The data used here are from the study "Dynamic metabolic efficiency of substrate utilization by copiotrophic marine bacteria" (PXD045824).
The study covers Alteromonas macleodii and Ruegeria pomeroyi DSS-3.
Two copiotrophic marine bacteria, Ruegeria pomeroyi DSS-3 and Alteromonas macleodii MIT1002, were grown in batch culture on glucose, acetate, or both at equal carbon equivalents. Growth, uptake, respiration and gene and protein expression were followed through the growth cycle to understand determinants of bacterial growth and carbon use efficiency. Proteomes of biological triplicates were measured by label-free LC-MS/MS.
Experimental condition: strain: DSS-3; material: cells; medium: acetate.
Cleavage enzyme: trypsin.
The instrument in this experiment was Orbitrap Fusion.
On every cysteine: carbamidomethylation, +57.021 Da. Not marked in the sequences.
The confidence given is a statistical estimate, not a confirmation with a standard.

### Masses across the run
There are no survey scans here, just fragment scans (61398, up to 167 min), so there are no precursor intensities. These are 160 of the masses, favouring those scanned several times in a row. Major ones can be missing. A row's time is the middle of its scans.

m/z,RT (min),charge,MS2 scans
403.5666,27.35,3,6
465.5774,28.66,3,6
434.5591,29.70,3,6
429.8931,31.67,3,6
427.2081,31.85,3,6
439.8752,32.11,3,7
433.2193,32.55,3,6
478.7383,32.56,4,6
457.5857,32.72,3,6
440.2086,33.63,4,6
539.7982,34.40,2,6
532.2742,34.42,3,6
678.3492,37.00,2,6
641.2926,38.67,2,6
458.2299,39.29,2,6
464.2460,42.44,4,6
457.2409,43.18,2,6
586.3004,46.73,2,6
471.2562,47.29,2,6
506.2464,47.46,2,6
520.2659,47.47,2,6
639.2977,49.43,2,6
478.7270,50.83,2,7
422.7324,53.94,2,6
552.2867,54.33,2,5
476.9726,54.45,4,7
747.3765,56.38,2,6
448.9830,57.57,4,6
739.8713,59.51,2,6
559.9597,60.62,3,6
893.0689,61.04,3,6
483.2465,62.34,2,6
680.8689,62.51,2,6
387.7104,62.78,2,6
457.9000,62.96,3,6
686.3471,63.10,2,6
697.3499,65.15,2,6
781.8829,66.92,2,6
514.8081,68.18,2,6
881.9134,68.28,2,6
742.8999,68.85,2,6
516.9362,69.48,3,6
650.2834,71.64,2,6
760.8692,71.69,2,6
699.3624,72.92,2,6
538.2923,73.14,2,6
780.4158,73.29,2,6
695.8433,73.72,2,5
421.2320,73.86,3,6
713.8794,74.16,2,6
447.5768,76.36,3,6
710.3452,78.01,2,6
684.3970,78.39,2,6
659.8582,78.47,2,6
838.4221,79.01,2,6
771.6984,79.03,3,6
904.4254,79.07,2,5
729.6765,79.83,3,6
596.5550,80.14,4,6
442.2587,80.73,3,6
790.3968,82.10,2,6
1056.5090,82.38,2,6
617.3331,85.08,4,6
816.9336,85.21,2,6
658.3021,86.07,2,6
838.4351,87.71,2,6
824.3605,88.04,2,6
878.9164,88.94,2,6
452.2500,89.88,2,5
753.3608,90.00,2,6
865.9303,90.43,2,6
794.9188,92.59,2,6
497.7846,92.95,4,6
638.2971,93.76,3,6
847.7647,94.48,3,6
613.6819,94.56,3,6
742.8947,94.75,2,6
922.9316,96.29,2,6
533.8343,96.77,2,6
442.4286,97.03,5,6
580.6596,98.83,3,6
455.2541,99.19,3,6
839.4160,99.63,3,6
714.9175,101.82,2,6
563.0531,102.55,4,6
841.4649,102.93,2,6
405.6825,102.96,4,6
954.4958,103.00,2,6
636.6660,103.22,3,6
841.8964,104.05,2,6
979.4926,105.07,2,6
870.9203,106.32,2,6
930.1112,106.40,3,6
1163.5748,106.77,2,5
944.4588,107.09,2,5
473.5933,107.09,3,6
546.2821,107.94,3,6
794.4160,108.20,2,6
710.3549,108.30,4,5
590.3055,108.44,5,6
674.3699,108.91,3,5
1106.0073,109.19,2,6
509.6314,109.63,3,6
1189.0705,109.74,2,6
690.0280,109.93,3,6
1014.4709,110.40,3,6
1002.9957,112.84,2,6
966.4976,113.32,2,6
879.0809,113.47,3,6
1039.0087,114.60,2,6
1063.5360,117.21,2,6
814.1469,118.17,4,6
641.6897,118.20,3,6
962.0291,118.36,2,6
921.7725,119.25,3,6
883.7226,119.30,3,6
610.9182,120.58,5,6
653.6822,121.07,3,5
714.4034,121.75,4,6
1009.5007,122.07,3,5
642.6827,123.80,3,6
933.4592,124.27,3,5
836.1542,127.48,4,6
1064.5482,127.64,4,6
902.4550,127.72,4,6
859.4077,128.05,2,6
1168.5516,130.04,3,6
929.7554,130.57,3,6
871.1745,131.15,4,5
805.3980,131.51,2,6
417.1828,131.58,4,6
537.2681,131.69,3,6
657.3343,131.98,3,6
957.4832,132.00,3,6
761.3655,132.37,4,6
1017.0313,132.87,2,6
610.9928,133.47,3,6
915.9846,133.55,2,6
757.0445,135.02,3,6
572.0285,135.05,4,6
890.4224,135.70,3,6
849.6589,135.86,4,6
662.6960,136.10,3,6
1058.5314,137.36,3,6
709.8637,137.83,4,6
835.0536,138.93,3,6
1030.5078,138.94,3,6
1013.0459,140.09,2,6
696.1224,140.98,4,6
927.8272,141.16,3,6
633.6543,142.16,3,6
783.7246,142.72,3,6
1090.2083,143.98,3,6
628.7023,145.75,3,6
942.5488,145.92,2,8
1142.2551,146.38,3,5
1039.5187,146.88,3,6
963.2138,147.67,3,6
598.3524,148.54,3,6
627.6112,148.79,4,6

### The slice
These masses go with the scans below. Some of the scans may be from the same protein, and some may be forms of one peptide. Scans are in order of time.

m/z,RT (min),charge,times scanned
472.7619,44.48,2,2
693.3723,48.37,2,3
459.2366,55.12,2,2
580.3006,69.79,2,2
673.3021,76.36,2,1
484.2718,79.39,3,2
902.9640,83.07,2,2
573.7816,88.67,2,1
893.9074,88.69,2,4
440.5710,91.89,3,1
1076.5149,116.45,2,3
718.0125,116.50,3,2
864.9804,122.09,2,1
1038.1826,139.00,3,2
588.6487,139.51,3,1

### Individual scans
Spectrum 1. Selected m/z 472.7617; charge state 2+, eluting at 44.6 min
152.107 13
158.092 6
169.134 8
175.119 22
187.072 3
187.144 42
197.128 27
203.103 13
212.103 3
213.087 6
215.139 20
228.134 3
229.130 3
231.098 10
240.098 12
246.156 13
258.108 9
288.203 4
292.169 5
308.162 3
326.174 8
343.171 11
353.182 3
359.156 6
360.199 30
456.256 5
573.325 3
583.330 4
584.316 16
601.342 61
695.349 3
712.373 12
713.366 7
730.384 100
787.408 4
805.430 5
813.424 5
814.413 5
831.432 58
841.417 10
Marked peaks:
- 175.12: y1 +R
- 246.16: y2 +A
- 360.20: y3 +N
- 601.34: y5 +QL
- 730.38: y6 +E
- 831.43: y7 +T
- 215.14: b2 +LT
- 158.09: y1-NH3
- 229.13: y2-NH3
- 343.17: y3-NH3
- 456.26: y4-NH3
- 584.32: y5-NH3
- 712.37: y6-H2O
- 813.42: y7-H2O
- 814.41: y7-NH3
- 197.13: b2-H2O
- 326.17: b3-H2O
- 187.14: a2
- 203.10: int. TE-CO
- 213.09: int. TE-H2O
- 228.13: int. LN
- 231.10: int. TE
- 240.10: int. EQ-H2O
- 258.11: int. EQ
- 359.16: int. TEQ
ID: LTEQLNAR - 99%
Protein: Cell division coordinator CpoB (cpoB, Q5LNU6)

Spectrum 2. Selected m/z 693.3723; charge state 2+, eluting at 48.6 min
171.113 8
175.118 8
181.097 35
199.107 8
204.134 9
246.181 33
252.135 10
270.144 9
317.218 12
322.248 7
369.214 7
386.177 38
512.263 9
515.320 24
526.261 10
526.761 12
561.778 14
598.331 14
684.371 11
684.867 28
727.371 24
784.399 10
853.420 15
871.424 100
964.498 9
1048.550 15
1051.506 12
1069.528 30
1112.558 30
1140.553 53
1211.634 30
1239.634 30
Marked peaks: -
ID: unidentified

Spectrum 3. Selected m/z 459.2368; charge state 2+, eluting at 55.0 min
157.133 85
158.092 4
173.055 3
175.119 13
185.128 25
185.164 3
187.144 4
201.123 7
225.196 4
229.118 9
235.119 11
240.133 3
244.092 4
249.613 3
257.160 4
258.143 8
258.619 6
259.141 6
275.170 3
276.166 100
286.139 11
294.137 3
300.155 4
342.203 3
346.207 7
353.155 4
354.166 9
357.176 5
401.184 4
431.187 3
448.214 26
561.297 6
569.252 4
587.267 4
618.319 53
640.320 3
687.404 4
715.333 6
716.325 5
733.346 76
Marked peaks:
- 175.12: y1 +R
- 276.17: y2 +T
- 448.21: y4 +GD
- 561.30: y5 +L
- 618.32: y6 +G
- 733.35: y7 +D
- 185.13: b2 +AL
- 300.16: b3 +D
- 357.18: b4 +G
- 158.09: y1-NH3
- 259.14: y2-NH3
- 431.19: y4-NH3
- 715.33: y7-H2O
- 716.33: y7-NH3
- 157.13: a2
- 173.06: int. DG
- 201.12: int. LD-CO
- 229.12: int. LD
- 286.14: int. LDG
ID: ALDGLGDTR - 99%
Protein: Cell division coordinator CpoB (cpoB, Q5LNU6)

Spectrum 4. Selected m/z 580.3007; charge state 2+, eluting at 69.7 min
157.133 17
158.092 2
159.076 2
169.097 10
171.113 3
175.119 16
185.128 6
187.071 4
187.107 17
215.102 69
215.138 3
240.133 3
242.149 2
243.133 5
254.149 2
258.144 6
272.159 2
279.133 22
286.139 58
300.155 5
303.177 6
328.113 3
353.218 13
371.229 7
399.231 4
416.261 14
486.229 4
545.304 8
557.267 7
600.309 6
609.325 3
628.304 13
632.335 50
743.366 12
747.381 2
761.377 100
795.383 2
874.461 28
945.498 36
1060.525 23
Marked peaks:
- 175.12: y1 +R
- 303.18: y2 +Q
- 416.26: y3 +L
- 545.30: y4 +E
- 632.34: y5 +S
- 761.38: y6 +E
- 874.46: y7 +I
- 945.50: y8 +A
- 1060.53: y9 +D
- 215.10: b2 +VD
- 286.14: b3 +A
- 158.09: y1-NH3
- 743.37: y6-H2O
- 187.11: a2
- 258.14: a3
- 157.13: int. AI-CO
- 159.08: int. DA-CO
- 185.13: int. AI
- 187.07: int. DA
- 215.14: int. IE-CO
- 242.15: int. LQ
- 243.13: int. IE
- 300.16: int. DAI
ID: VDAIESELQR - 99%
Protein: Cell division coordinator CpoB (cpoB, Q5LNU6)

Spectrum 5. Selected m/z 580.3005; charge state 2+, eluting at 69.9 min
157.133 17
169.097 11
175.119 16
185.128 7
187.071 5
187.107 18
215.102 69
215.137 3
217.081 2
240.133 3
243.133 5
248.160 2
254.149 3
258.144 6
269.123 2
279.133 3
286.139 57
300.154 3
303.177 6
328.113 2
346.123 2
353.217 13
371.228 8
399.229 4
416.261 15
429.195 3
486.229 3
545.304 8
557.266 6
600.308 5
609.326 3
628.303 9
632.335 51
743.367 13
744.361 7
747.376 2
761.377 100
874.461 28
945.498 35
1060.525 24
Same precursor as scan 4 and at about the same time. Recurring here: that scan's y2, y3, y4, y5, y6, y7, y8 and y9.
Marked peaks:
- 175.12: y1 +R
- 303.18: y2 +Q
- 416.26: y3 +L
- 545.30: y4 +E
- 632.34: y5 +S
- 761.38: y6 +E
- 874.46: y7 +I
- 945.50: y8 +A
- 1060.53: y9 +D
- 215.10: b2 +VD
- 286.14: b3 +A
- 743.37: y6-H2O
- 187.11: a2
- 258.14: a3
- 157.13: int. AI-CO
- 185.13: int. AI
- 187.07: int. DA
- 215.14: int. IE-CO
- 217.08: int. ES
- 243.13: int. IE
- 300.15: int. DAI
- 328.11: int. ESE-H2O
- 346.12: int. ESE
- 429.20: int. DAIE
ID: VDAIESELQR - 99%
Protein: Cell division coordinator CpoB (cpoB, Q5LNU6)

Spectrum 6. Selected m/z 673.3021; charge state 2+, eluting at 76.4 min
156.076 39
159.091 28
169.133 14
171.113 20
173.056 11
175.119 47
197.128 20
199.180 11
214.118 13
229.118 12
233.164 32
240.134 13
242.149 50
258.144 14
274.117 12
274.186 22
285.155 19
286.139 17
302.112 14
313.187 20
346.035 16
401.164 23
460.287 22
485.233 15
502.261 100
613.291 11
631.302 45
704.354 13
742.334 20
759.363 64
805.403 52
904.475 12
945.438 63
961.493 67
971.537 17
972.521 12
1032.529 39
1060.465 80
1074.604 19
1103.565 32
Marked peaks:
- 175.12: y1 +R
- 502.26: y4 +PTE
- 631.30: y5 +E
- 759.36: y6 +Q
- 945.44: y7 +W
- 1060.47: y8 +D
- 173.06: b2 +DG
- 286.14: b3 +I
- 401.16: b4 +D
- 485.23: y4-NH3
- 613.29: y5-H2O
- 742.33: y6-NH3
- 258.14: a3
- 171.11: int. GI
- 229.12: int. ID
- 274.12: int. DW-CO
- 302.11: int. DW
- 159.09: imm W
ID: DGIDWQEPTER - 99%
Protein: Uncharacterized protein (SPO1037, Q5LUL7)
Further peaks fit a co-eluting peptide: AAVAAGVTEDLTAR (2+, m/z 672.86): b3 242.15, b4 313.19, y4 460.29, y6 704.35, y7 805.40, y8 904.48, y9 961.49, y10 1032.53, y11 1103.57

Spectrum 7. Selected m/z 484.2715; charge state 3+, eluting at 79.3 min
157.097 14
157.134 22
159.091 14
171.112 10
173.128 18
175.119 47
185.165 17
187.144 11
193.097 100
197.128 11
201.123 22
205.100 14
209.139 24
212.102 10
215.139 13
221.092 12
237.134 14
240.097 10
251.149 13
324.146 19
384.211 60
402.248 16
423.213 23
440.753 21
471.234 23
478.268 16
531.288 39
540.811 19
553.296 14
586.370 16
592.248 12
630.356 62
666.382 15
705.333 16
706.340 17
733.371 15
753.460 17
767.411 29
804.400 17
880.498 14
Marked peaks:
- 175.12: y1 +R
- 402.25: y3 +VQ
- 531.29: y4 +E
- 630.36: y5 +V
- 767.41: y6 +H
- 384.21: y6++
- 880.50: y7 +L
- 440.75: y7++
- 540.81: y9++ +TV
- 240.10: b2-H2O
- 553.30: b5-H2O
- 666.38: b6-H2O
- 478.27: parent-H2O+++
- 173.13: int. TV-CO
- 187.14: int. LT-CO
- 197.13: int. LT-H2O
- 201.12: int. TV
- 209.14: int. HV-CO
- 215.14: int. LT
- 237.13: int. HV
- 251.15: int. LH
ID: QELTVLHVEVQR - 99%
Protein: Cell division coordinator CpoB (cpoB, Q5LNU6)

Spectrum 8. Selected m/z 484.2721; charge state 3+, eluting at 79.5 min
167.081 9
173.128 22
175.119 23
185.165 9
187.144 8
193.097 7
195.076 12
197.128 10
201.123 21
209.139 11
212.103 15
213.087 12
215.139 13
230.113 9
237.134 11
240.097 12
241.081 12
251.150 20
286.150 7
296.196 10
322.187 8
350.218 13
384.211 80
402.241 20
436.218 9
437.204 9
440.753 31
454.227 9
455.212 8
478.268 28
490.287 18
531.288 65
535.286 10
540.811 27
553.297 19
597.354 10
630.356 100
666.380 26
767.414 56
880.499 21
Same precursor as scan 7 and at about the same time. The peaks in common include that scan's y1, y4, y5, y6, y6++, y7, y7++ and y9++.
Marked peaks:
- 175.12: y1 +R
- 531.29: y4 +EVQ
- 630.36: y5 +V
- 767.41: y6 +H
- 384.21: y6++
- 880.50: y7 +L
- 440.75: y7++
- 490.29: y8++ +V
- 540.81: y9++ +T
- 597.35: y10++ +L
- 286.15: y2-NH3
- 240.10: b2-H2O
- 241.08: b2-NH3
- 454.23: b4-H2O
- 455.21: b4-NH3
- 553.30: b5-H2O
- 666.38: b6-H2O
- 230.11: a2
- 478.27: parent-H2O+++
- 173.13: int. TV-CO
- 187.14: int. LT-CO
- 197.13: int. LT-H2O
- 201.12: int. TV
- 209.14: int. HV-CO
- 215.14: int. LT
- 237.13: int. HV
- 251.15: int. LH
- 350.22: int. VLH
ID: QELTVLHVEVQR - 99%
Protein: Cell division coordinator CpoB (cpoB, Q5LNU6)

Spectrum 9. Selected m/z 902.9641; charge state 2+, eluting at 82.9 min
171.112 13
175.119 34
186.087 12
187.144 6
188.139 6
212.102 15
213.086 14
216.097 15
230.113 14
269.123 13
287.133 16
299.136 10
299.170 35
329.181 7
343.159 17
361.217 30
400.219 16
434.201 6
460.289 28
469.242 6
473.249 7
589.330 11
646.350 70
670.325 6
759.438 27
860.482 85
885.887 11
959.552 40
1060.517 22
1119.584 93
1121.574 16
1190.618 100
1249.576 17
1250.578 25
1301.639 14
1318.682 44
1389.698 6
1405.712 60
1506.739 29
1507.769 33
Marked peaks:
- 175.12: y1 +R
- 361.22: y3 +SV
- 460.29: y4 +V
- 589.33: y5 +E
- 646.35: y6 +G
- 759.44: y7 +L
- 860.48: y8 +T
- 959.55: y9 +V
- 1119.58: y10 +C
- 1190.62: y11 +A
- 1318.68: y12 +Q
- 1405.71: y13 +S
- 1506.74: y14 +T
- 171.11: b2 +LG
- 299.17: b3 +Q
- 400.22: b4 +T
- 1301.64: y12-NH3
- 469.24: b5-H2O
- 186.09: int. GQ
- 212.10: int. QT-H2O
- 216.10: int. SQ
- 230.11: int. QT
- 269.12: int. GQT-H2O
- 287.13: int. GQT
ID: LGQTSQACVTLGEVSVR - 99%
Protein: Cell division coordinator CpoB (cpoB, Q5LNU6)

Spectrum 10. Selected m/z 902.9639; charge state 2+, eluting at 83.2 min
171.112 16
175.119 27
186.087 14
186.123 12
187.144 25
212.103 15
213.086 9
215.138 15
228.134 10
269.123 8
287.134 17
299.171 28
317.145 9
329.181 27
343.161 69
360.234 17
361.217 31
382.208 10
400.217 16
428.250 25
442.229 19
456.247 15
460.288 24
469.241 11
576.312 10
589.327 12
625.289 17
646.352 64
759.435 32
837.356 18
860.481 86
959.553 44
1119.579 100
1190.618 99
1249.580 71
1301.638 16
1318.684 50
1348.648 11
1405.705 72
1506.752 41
The same precursor as scan 9 and at about the same time. Recurring here: scan 9's y7, y8, y9, y10, y11, y12, y13 and y14.
Marked peaks:
- 175.12: y1 +R
- 361.22: y3 +SV
- 460.29: y4 +V
- 589.33: y5 +E
- 646.35: y6 +G
- 759.44: y7 +L
- 860.48: y8 +T
- 959.55: y9 +V
- 1119.58: y10 +C
- 1190.62: y11 +A
- 1318.68: y12 +Q
- 1405.71: y13 +S
- 1506.75: y14 +T
- 171.11: b2 +LG
- 299.17: b3 +Q
- 400.22: b4 +T
- 1301.64: y12-NH3
- 382.21: b4-H2O
- 469.24: b5-H2O
- 186.09: int. GQ
- 187.14: int. TL-CO
- 215.14: int. TL
- 269.12: int. GQT-H2O
- 287.13: int. GQT
- 317.15: int. QTS
ID: LGQTSQACVTLGEVSVR - 99%
Protein: Cell division coordinator CpoB (cpoB, Q5LNU6)
Further peaks fit a co-eluting peptide: INDIVPNFEADTDKGR (2+, m/z 902.45): b2 228.13, b3 343.16, y3 360.23, b4 456.25, y5 576.31, y11 1249.58, y12 1348.65

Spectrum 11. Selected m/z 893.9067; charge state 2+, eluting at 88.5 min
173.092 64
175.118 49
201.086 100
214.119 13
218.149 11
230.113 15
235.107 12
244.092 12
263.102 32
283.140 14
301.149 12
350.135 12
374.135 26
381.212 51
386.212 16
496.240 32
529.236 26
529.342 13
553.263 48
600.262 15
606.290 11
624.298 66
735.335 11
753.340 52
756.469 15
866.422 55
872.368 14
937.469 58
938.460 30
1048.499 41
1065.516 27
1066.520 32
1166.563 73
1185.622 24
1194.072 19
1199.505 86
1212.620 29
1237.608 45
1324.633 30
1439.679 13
Marked peaks:
- 218.15: y2 +AK
- 381.21: y3 +Y
- 496.24: y4 +D
- 553.26: y5 +G
- 624.30: y6 +A
- 753.34: y7 +E
- 866.42: y8 +L
- 937.47: y9 +A
- 1065.52: y10 +Q
- 1166.56: y11 +T
- 1237.61: y12 +A
- 1324.63: y13 +S
- 201.09: b2 +AE
- 606.29: y6-H2O
- 735.34: y7-H2O
- 1048.50: y10-NH3
- 173.09: a2
- 230.11: int. TQ
- 235.11: int. YA
- 244.09: int. AGD
- 263.10: int. FD
- 283.14: int. ATQ-H2O
- 301.15: int. ATQ
- 350.14: int. FDS
- 1066.52: y10 isotope
ID: AEFDSATQALEAGDYAK - 99%
Protein: Cell division coordinator CpoB (cpoB, Q5LNU6)

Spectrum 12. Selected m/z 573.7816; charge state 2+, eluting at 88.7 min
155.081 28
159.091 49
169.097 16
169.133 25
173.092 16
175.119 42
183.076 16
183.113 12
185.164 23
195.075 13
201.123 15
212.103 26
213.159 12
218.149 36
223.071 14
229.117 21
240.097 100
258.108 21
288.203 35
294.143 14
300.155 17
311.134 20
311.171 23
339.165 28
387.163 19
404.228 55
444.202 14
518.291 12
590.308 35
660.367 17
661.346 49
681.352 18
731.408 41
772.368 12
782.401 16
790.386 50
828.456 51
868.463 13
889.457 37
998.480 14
Marked peaks:
- 218.15: y2 +AK
- 404.23: y3 +W
- 590.31: y4 +W
- 661.35: y5 +A
- 790.39: y6 +E
- 889.46: y7 +V
- 258.11: b2 +EQ
- 201.12: y2-NH3
- 240.10: b2-H2O
- 339.17: b3-H2O
- 229.12: int. VE
- 300.16: int. VEA
- 387.16: int. EAW
- 444.20: int. AWW
- 159.09: imm W
ID: EQVEAWWAK - 99%
Protein: Uncharacterized protein (SPO1037, Q5LUL7)

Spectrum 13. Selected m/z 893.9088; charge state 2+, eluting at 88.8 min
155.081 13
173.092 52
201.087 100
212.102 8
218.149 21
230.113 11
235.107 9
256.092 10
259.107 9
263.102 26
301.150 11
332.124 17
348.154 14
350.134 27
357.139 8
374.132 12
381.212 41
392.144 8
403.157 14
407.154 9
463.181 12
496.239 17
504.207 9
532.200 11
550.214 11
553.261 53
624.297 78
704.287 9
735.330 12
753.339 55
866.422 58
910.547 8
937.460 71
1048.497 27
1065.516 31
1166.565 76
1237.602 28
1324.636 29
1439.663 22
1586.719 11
The same precursor as scan 11 and at about the same time. Shared peaks include scan 11's y6, y7, y8, y9, y10, y11, y12 and y13.
Marked peaks:
- 218.15: y2 +AK
- 381.21: y3 +Y
- 496.24: y4 +D
- 553.26: y5 +G
- 624.30: y6 +A
- 753.34: y7 +E
- 866.42: y8 +L
- 937.46: y9 +A
- 1065.52: y10 +Q
- 1166.57: y11 +T
- 1237.60: y12 +A
- 1324.64: y13 +S
- 1439.66: y14 +D
- 1586.72: y15 +F
- 201.09: b2 +AE
- 348.15: b3 +F
- 463.18: b4 +D
- 550.21: b5 +S
- 735.33: y7-H2O
- 1048.50: y10-NH3
- 532.20: b5-H2O
- 704.29: b7-H2O
- 173.09: a2
- 212.10: int. TQ-H2O
- 230.11: int. TQ
- 235.11: int. YA
- 263.10: int. FD
- 301.15: int. ATQ
- 332.12: int. FDS-H2O
- 350.13: int. FDS
- 374.13: int. EFD-H2O
- 392.14: int. EFD
- 407.15: int. AGDY
ID: AEFDSATQALEAGDYAK - 99%
Protein: Cell division coordinator CpoB (cpoB, Q5LNU6)

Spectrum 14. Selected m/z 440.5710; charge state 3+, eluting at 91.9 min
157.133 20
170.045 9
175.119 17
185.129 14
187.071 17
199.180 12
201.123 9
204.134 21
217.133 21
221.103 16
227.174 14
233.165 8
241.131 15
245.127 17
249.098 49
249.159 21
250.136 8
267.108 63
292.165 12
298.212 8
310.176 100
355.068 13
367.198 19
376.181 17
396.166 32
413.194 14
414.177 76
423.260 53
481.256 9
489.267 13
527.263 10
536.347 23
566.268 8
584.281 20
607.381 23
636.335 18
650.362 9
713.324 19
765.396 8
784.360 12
Marked peaks:
- 310.18: y2 +YK
- 423.26: y3 +I
- 536.35: y4 +L
- 607.38: y5 +A
- 267.11: b2 +EH
- 414.18: b3 +F
- 527.26: b4 +I
- 584.28: b5 +G
- 713.32: b6 +E
- 784.36: b7 +A
- 292.17: y2-H2O
- 249.10: b2-H2O
- 396.17: b3-H2O
- 566.27: b5-H2O
- 157.13: int. AL-CO
- 185.13: int. AL
- 187.07: int. GE
- 199.18: int. LI-CO
- 227.17: int. LI
- 298.21: int. ALI
ID: EHFIGEALIYK - 99%
Protein: Uncharacterized protein (SPO1037, Q5LUL7)

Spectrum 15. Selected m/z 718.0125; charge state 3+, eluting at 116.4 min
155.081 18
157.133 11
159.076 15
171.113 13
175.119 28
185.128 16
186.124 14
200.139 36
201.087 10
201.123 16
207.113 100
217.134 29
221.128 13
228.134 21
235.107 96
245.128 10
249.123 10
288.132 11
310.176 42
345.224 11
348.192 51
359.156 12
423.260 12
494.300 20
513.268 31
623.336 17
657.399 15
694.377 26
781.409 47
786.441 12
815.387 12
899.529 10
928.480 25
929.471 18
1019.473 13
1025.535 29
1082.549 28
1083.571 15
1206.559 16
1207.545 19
Marked peaks:
- 310.18: y2 +YK
- 423.26: y3 +L
- 494.30: y4 +A
- 623.34: y5 +E
- 694.38: y6 +A
- 781.41: y7 +S
- 928.48: y8 +F
- 1025.54: y9 +P
- 513.27: y9++
- 1082.55: y10 +G
- 235.11: b2 +AY
- 348.19: b3 +L
- 207.11: a2
- 155.08: int. GP
- 157.13: int. LA-CO
- 159.08: int. AS
- 185.13: int. LA
- 201.09: int. AE
- 217.13: int. PF-CO
- 221.13: int. FT-CO
- 245.13: int. PF
- 249.12: int. FT
- 359.16: int. SAEA
ID: AYLASFTGDGSGPFSAEALYK - 99%
Protein: Cell division coordinator CpoB (cpoB, Q5LNU6)

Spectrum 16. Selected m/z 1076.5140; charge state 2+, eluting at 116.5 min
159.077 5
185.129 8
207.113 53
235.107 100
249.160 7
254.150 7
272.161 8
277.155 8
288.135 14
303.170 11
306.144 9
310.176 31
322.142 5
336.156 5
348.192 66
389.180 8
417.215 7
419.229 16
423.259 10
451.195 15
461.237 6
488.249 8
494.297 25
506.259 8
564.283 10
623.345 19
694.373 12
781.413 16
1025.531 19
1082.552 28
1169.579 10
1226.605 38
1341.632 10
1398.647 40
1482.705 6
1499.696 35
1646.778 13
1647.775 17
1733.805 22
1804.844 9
Same neutral mass as scan 15, at another charge and at about the same time. The peaks in common include that scan's y2, y3, y4, y5, y6, y7, y9 and y10.
Marked peaks:
- 310.18: y2 +YK
- 423.26: y3 +L
- 494.30: y4 +A
- 623.35: y5 +E
- 694.37: y6 +A
- 781.41: y7 +S
- 1025.53: y9 +PF
- 1082.55: y10 +G
- 1169.58: y11 +S
- 1226.61: y12 +G
- 1341.63: y13 +D
- 1398.65: y14 +G
- 1499.70: y15 +T
- 1646.78: y16 +F
- 1733.81: y17 +S
- 1804.84: y18 +A
- 235.11: b2 +AY
- 348.19: b3 +L
- 419.23: b4 +A
- 506.26: b5 +S
- 488.25: b5-H2O
- 207.11: a2
- 159.08: int. AS
- 185.13: int. LA
- 249.16: int. YL-CO
- 254.15: int. LAS-H2O
- 272.16: int. LAS
- 277.16: int. YL
- 288.14: int. ASF-H2O
- 306.14: int. ASF
- 336.16: int. SFT
- 389.18: int. SGPF
- 1647.78: y16 isotope
ID: AYLASFTGDGSGPFSAEALYK - 99%
Protein: Cell division coordinator CpoB (cpoB, Q5LNU6)

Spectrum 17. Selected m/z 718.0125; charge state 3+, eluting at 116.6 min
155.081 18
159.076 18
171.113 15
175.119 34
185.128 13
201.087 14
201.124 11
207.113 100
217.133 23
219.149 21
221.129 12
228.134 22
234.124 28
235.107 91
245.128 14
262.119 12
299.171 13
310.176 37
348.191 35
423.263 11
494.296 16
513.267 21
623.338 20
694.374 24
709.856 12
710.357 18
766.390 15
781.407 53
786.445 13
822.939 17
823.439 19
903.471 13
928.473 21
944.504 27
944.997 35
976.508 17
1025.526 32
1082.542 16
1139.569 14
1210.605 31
The same precursor as scan 15 and at about the same time. Recurring here: scan 15's y4, y5, y6, y7, y8, y9, y9++ and y10.
Marked peaks:
- 310.18: y2 +YK
- 423.26: y3 +L
- 494.30: y4 +A
- 623.34: y5 +E
- 694.37: y6 +A
- 781.41: y7 +S
- 928.47: y8 +F
- 1025.53: y9 +P
- 513.27: y9++
- 1082.54: y10 +G
- 235.11: b2 +AY
- 348.19: b3 +L
- 207.11: a2
- 155.08: int. GP
- 159.08: int. AS
- 185.13: int. LA
- 201.09: int. AE
- 217.13: int. PF-CO
- 245.13: int. PF
ID: AYLASFTGDGSGPFSAEALYK - 99%
Protein: Cell division coordinator CpoB (cpoB, Q5LNU6)

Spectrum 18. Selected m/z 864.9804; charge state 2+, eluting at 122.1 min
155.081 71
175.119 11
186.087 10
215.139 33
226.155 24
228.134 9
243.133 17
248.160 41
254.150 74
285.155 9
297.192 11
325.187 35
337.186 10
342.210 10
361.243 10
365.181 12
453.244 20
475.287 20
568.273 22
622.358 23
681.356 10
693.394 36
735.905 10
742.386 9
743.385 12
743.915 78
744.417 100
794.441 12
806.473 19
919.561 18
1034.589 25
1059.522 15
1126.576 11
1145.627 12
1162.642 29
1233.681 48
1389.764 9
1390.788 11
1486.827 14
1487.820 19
Marked peaks:
- 248.16: y2 +TK
- 361.24: y3 +I
- 475.29: y4 +N
- 622.36: y5 +F
- 693.39: y6 +A
- 806.47: y7 +L
- 919.56: y8 +L
- 1034.59: y9 +D
- 1162.64: y10 +Q
- 1233.68: y11 +A
- 1389.76: y13 +GV
- 1486.83: y14 +P
- 743.92: y14++
- 243.13: b2 +LE
- 1145.63: y10-NH3
- 215.14: a2
- 155.08: int. PG
- 228.13: int. NI
- 254.15: int. PGV
- 325.19: int. PGVA
- 453.24: int. PGVAQ
- 568.27: int. PGVAQD
- 744.42: y14++ isotope
- 1487.82: y14 isotope
ID: LEPGVAQDLLAFNITK - 99%
Protein: Uncharacterized protein (SPO1037, Q5LUL7)

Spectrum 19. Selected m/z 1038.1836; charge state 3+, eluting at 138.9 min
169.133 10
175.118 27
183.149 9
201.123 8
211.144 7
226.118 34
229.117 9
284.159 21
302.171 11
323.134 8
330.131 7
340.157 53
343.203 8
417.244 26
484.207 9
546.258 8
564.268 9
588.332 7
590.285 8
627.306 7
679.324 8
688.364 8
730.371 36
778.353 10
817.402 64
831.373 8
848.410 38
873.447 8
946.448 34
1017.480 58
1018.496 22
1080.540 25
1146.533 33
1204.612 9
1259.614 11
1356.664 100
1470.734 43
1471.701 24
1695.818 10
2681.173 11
Marked peaks:
- 175.12: y1 +R
- 417.24: y3 +LE
- 730.37: y6 +PTD
- 817.40: y7 +S
- 946.45: y8 +E
- 1017.48: y9 +A
- 1146.53: y10 +E
- 1259.61: y11 +L
- 1356.66: y12 +P
- 1695.82: y15 +PQN
- 848.41: y15++
- 302.17: b3 +TSL
- 564.27: b5 +FD
- 778.35: b7 +VD
- 284.16: b3-H2O
- 546.26: b5-H2O
- 873.45: b8-H2O
- 183.15: int. PL-CO
- 201.12: int. SL
- 211.14: int. PL
- 226.12: int. PQ
- 229.12: int. DI
- 330.13: int. DVD
ID: TSLFDVDIIDLANPQNPLEAESPTDLER - 99%
Protein: Uncharacterized protein (SPO1037, Q5LUL7)

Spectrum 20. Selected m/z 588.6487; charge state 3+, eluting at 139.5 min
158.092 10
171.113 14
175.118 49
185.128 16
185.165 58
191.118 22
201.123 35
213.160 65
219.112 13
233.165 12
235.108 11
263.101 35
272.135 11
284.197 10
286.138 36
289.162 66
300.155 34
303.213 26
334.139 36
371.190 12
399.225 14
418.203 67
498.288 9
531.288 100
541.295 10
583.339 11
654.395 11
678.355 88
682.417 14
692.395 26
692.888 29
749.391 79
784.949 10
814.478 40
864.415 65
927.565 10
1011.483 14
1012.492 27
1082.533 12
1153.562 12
Marked peaks:
- 175.12: y1 +R
- 289.16: y2 +N
- 418.20: y3 +E
- 531.29: y4 +L
- 678.36: y5 +F
- 749.39: y6 +A
- 864.42: y7 +D
- 1011.48: y8 +F
- 1082.53: y9 +A
- 1153.56: y10 +A
- 213.16: b2 +VL
- 498.29: b5 +VAD
- 682.42: b7 +LA
- 158.09: y1-NH3
- 272.14: y2-NH3
- 185.17: a2
- 171.11: int. VA
- 185.13: int. LA
- 191.12: int. AF-CO
- 219.11: int. AF
- 235.11: int. FD-CO
- 263.10: int. FD
- 284.20: int. LVA
- 286.14: int. VAD
- 300.16: int. ADL
- 334.14: int. AFD
- 371.19: int. ADLA
- 399.23: int. LVAD
ID: VLVADLAAFDAFLENR - 99%
Protein: Transcriptional regulator, AsnC family (SPO0389, Q5LXH4)

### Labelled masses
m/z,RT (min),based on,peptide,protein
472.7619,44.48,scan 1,LTEQLNAR,cpoB
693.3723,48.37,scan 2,unknown,-
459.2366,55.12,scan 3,ALDGLGDTR,cpoB
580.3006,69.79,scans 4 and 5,VDAIESELQR,cpoB
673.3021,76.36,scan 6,DGIDWQEPTER,Uncharacterized protein (Q5LUL7)
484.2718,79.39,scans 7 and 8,QELTVLHVEVQR,cpoB
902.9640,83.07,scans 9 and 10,LGQTSQACVTLGEVSVR,cpoB
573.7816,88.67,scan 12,EQVEAWWAK,Uncharacterized protein (Q5LUL7)
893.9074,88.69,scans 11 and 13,AEFDSATQALEAGDYAK,cpoB
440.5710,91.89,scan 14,EHFIGEALIYK,Uncharacterized protein (Q5LUL7)
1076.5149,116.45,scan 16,AYLASFTGDGSGPFSAEALYK,cpoB
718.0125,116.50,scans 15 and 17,AYLASFTGDGSGPFSAEALYK,cpoB
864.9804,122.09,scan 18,LEPGVAQDLLAFNITK,Uncharacterized protein (Q5LUL7)
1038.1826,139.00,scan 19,TSLFDVDIIDLANPQNPLEAESPTDLER,Uncharacterized protein (Q5LUL7)
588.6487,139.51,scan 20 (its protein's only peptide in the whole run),VLVADLAAFDAFLENR,"Transcriptional regulator, AsnC family (Q5LXH4) (rests on one peptide)"

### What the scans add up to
- Scans 1, 3, 4, 5, 7, 8, 9, 10, 11, 13, 15, 16 and 17: 7 peptides of Cell division coordinator CpoB (cpoB, Q5LNU6). These scans cover residues 31-42, 66-75, 79-86, 150-166, 194-202, 207-227 and 235-251 of its 271 residues.
- Scans 6, 12, 14, 18 and 19: 5 peptides of Uncharacterized protein (SPO1037, Q5LUL7). These scans cover residues 38-53, 162-170, 229-267 and 352-362 of its 436 residues.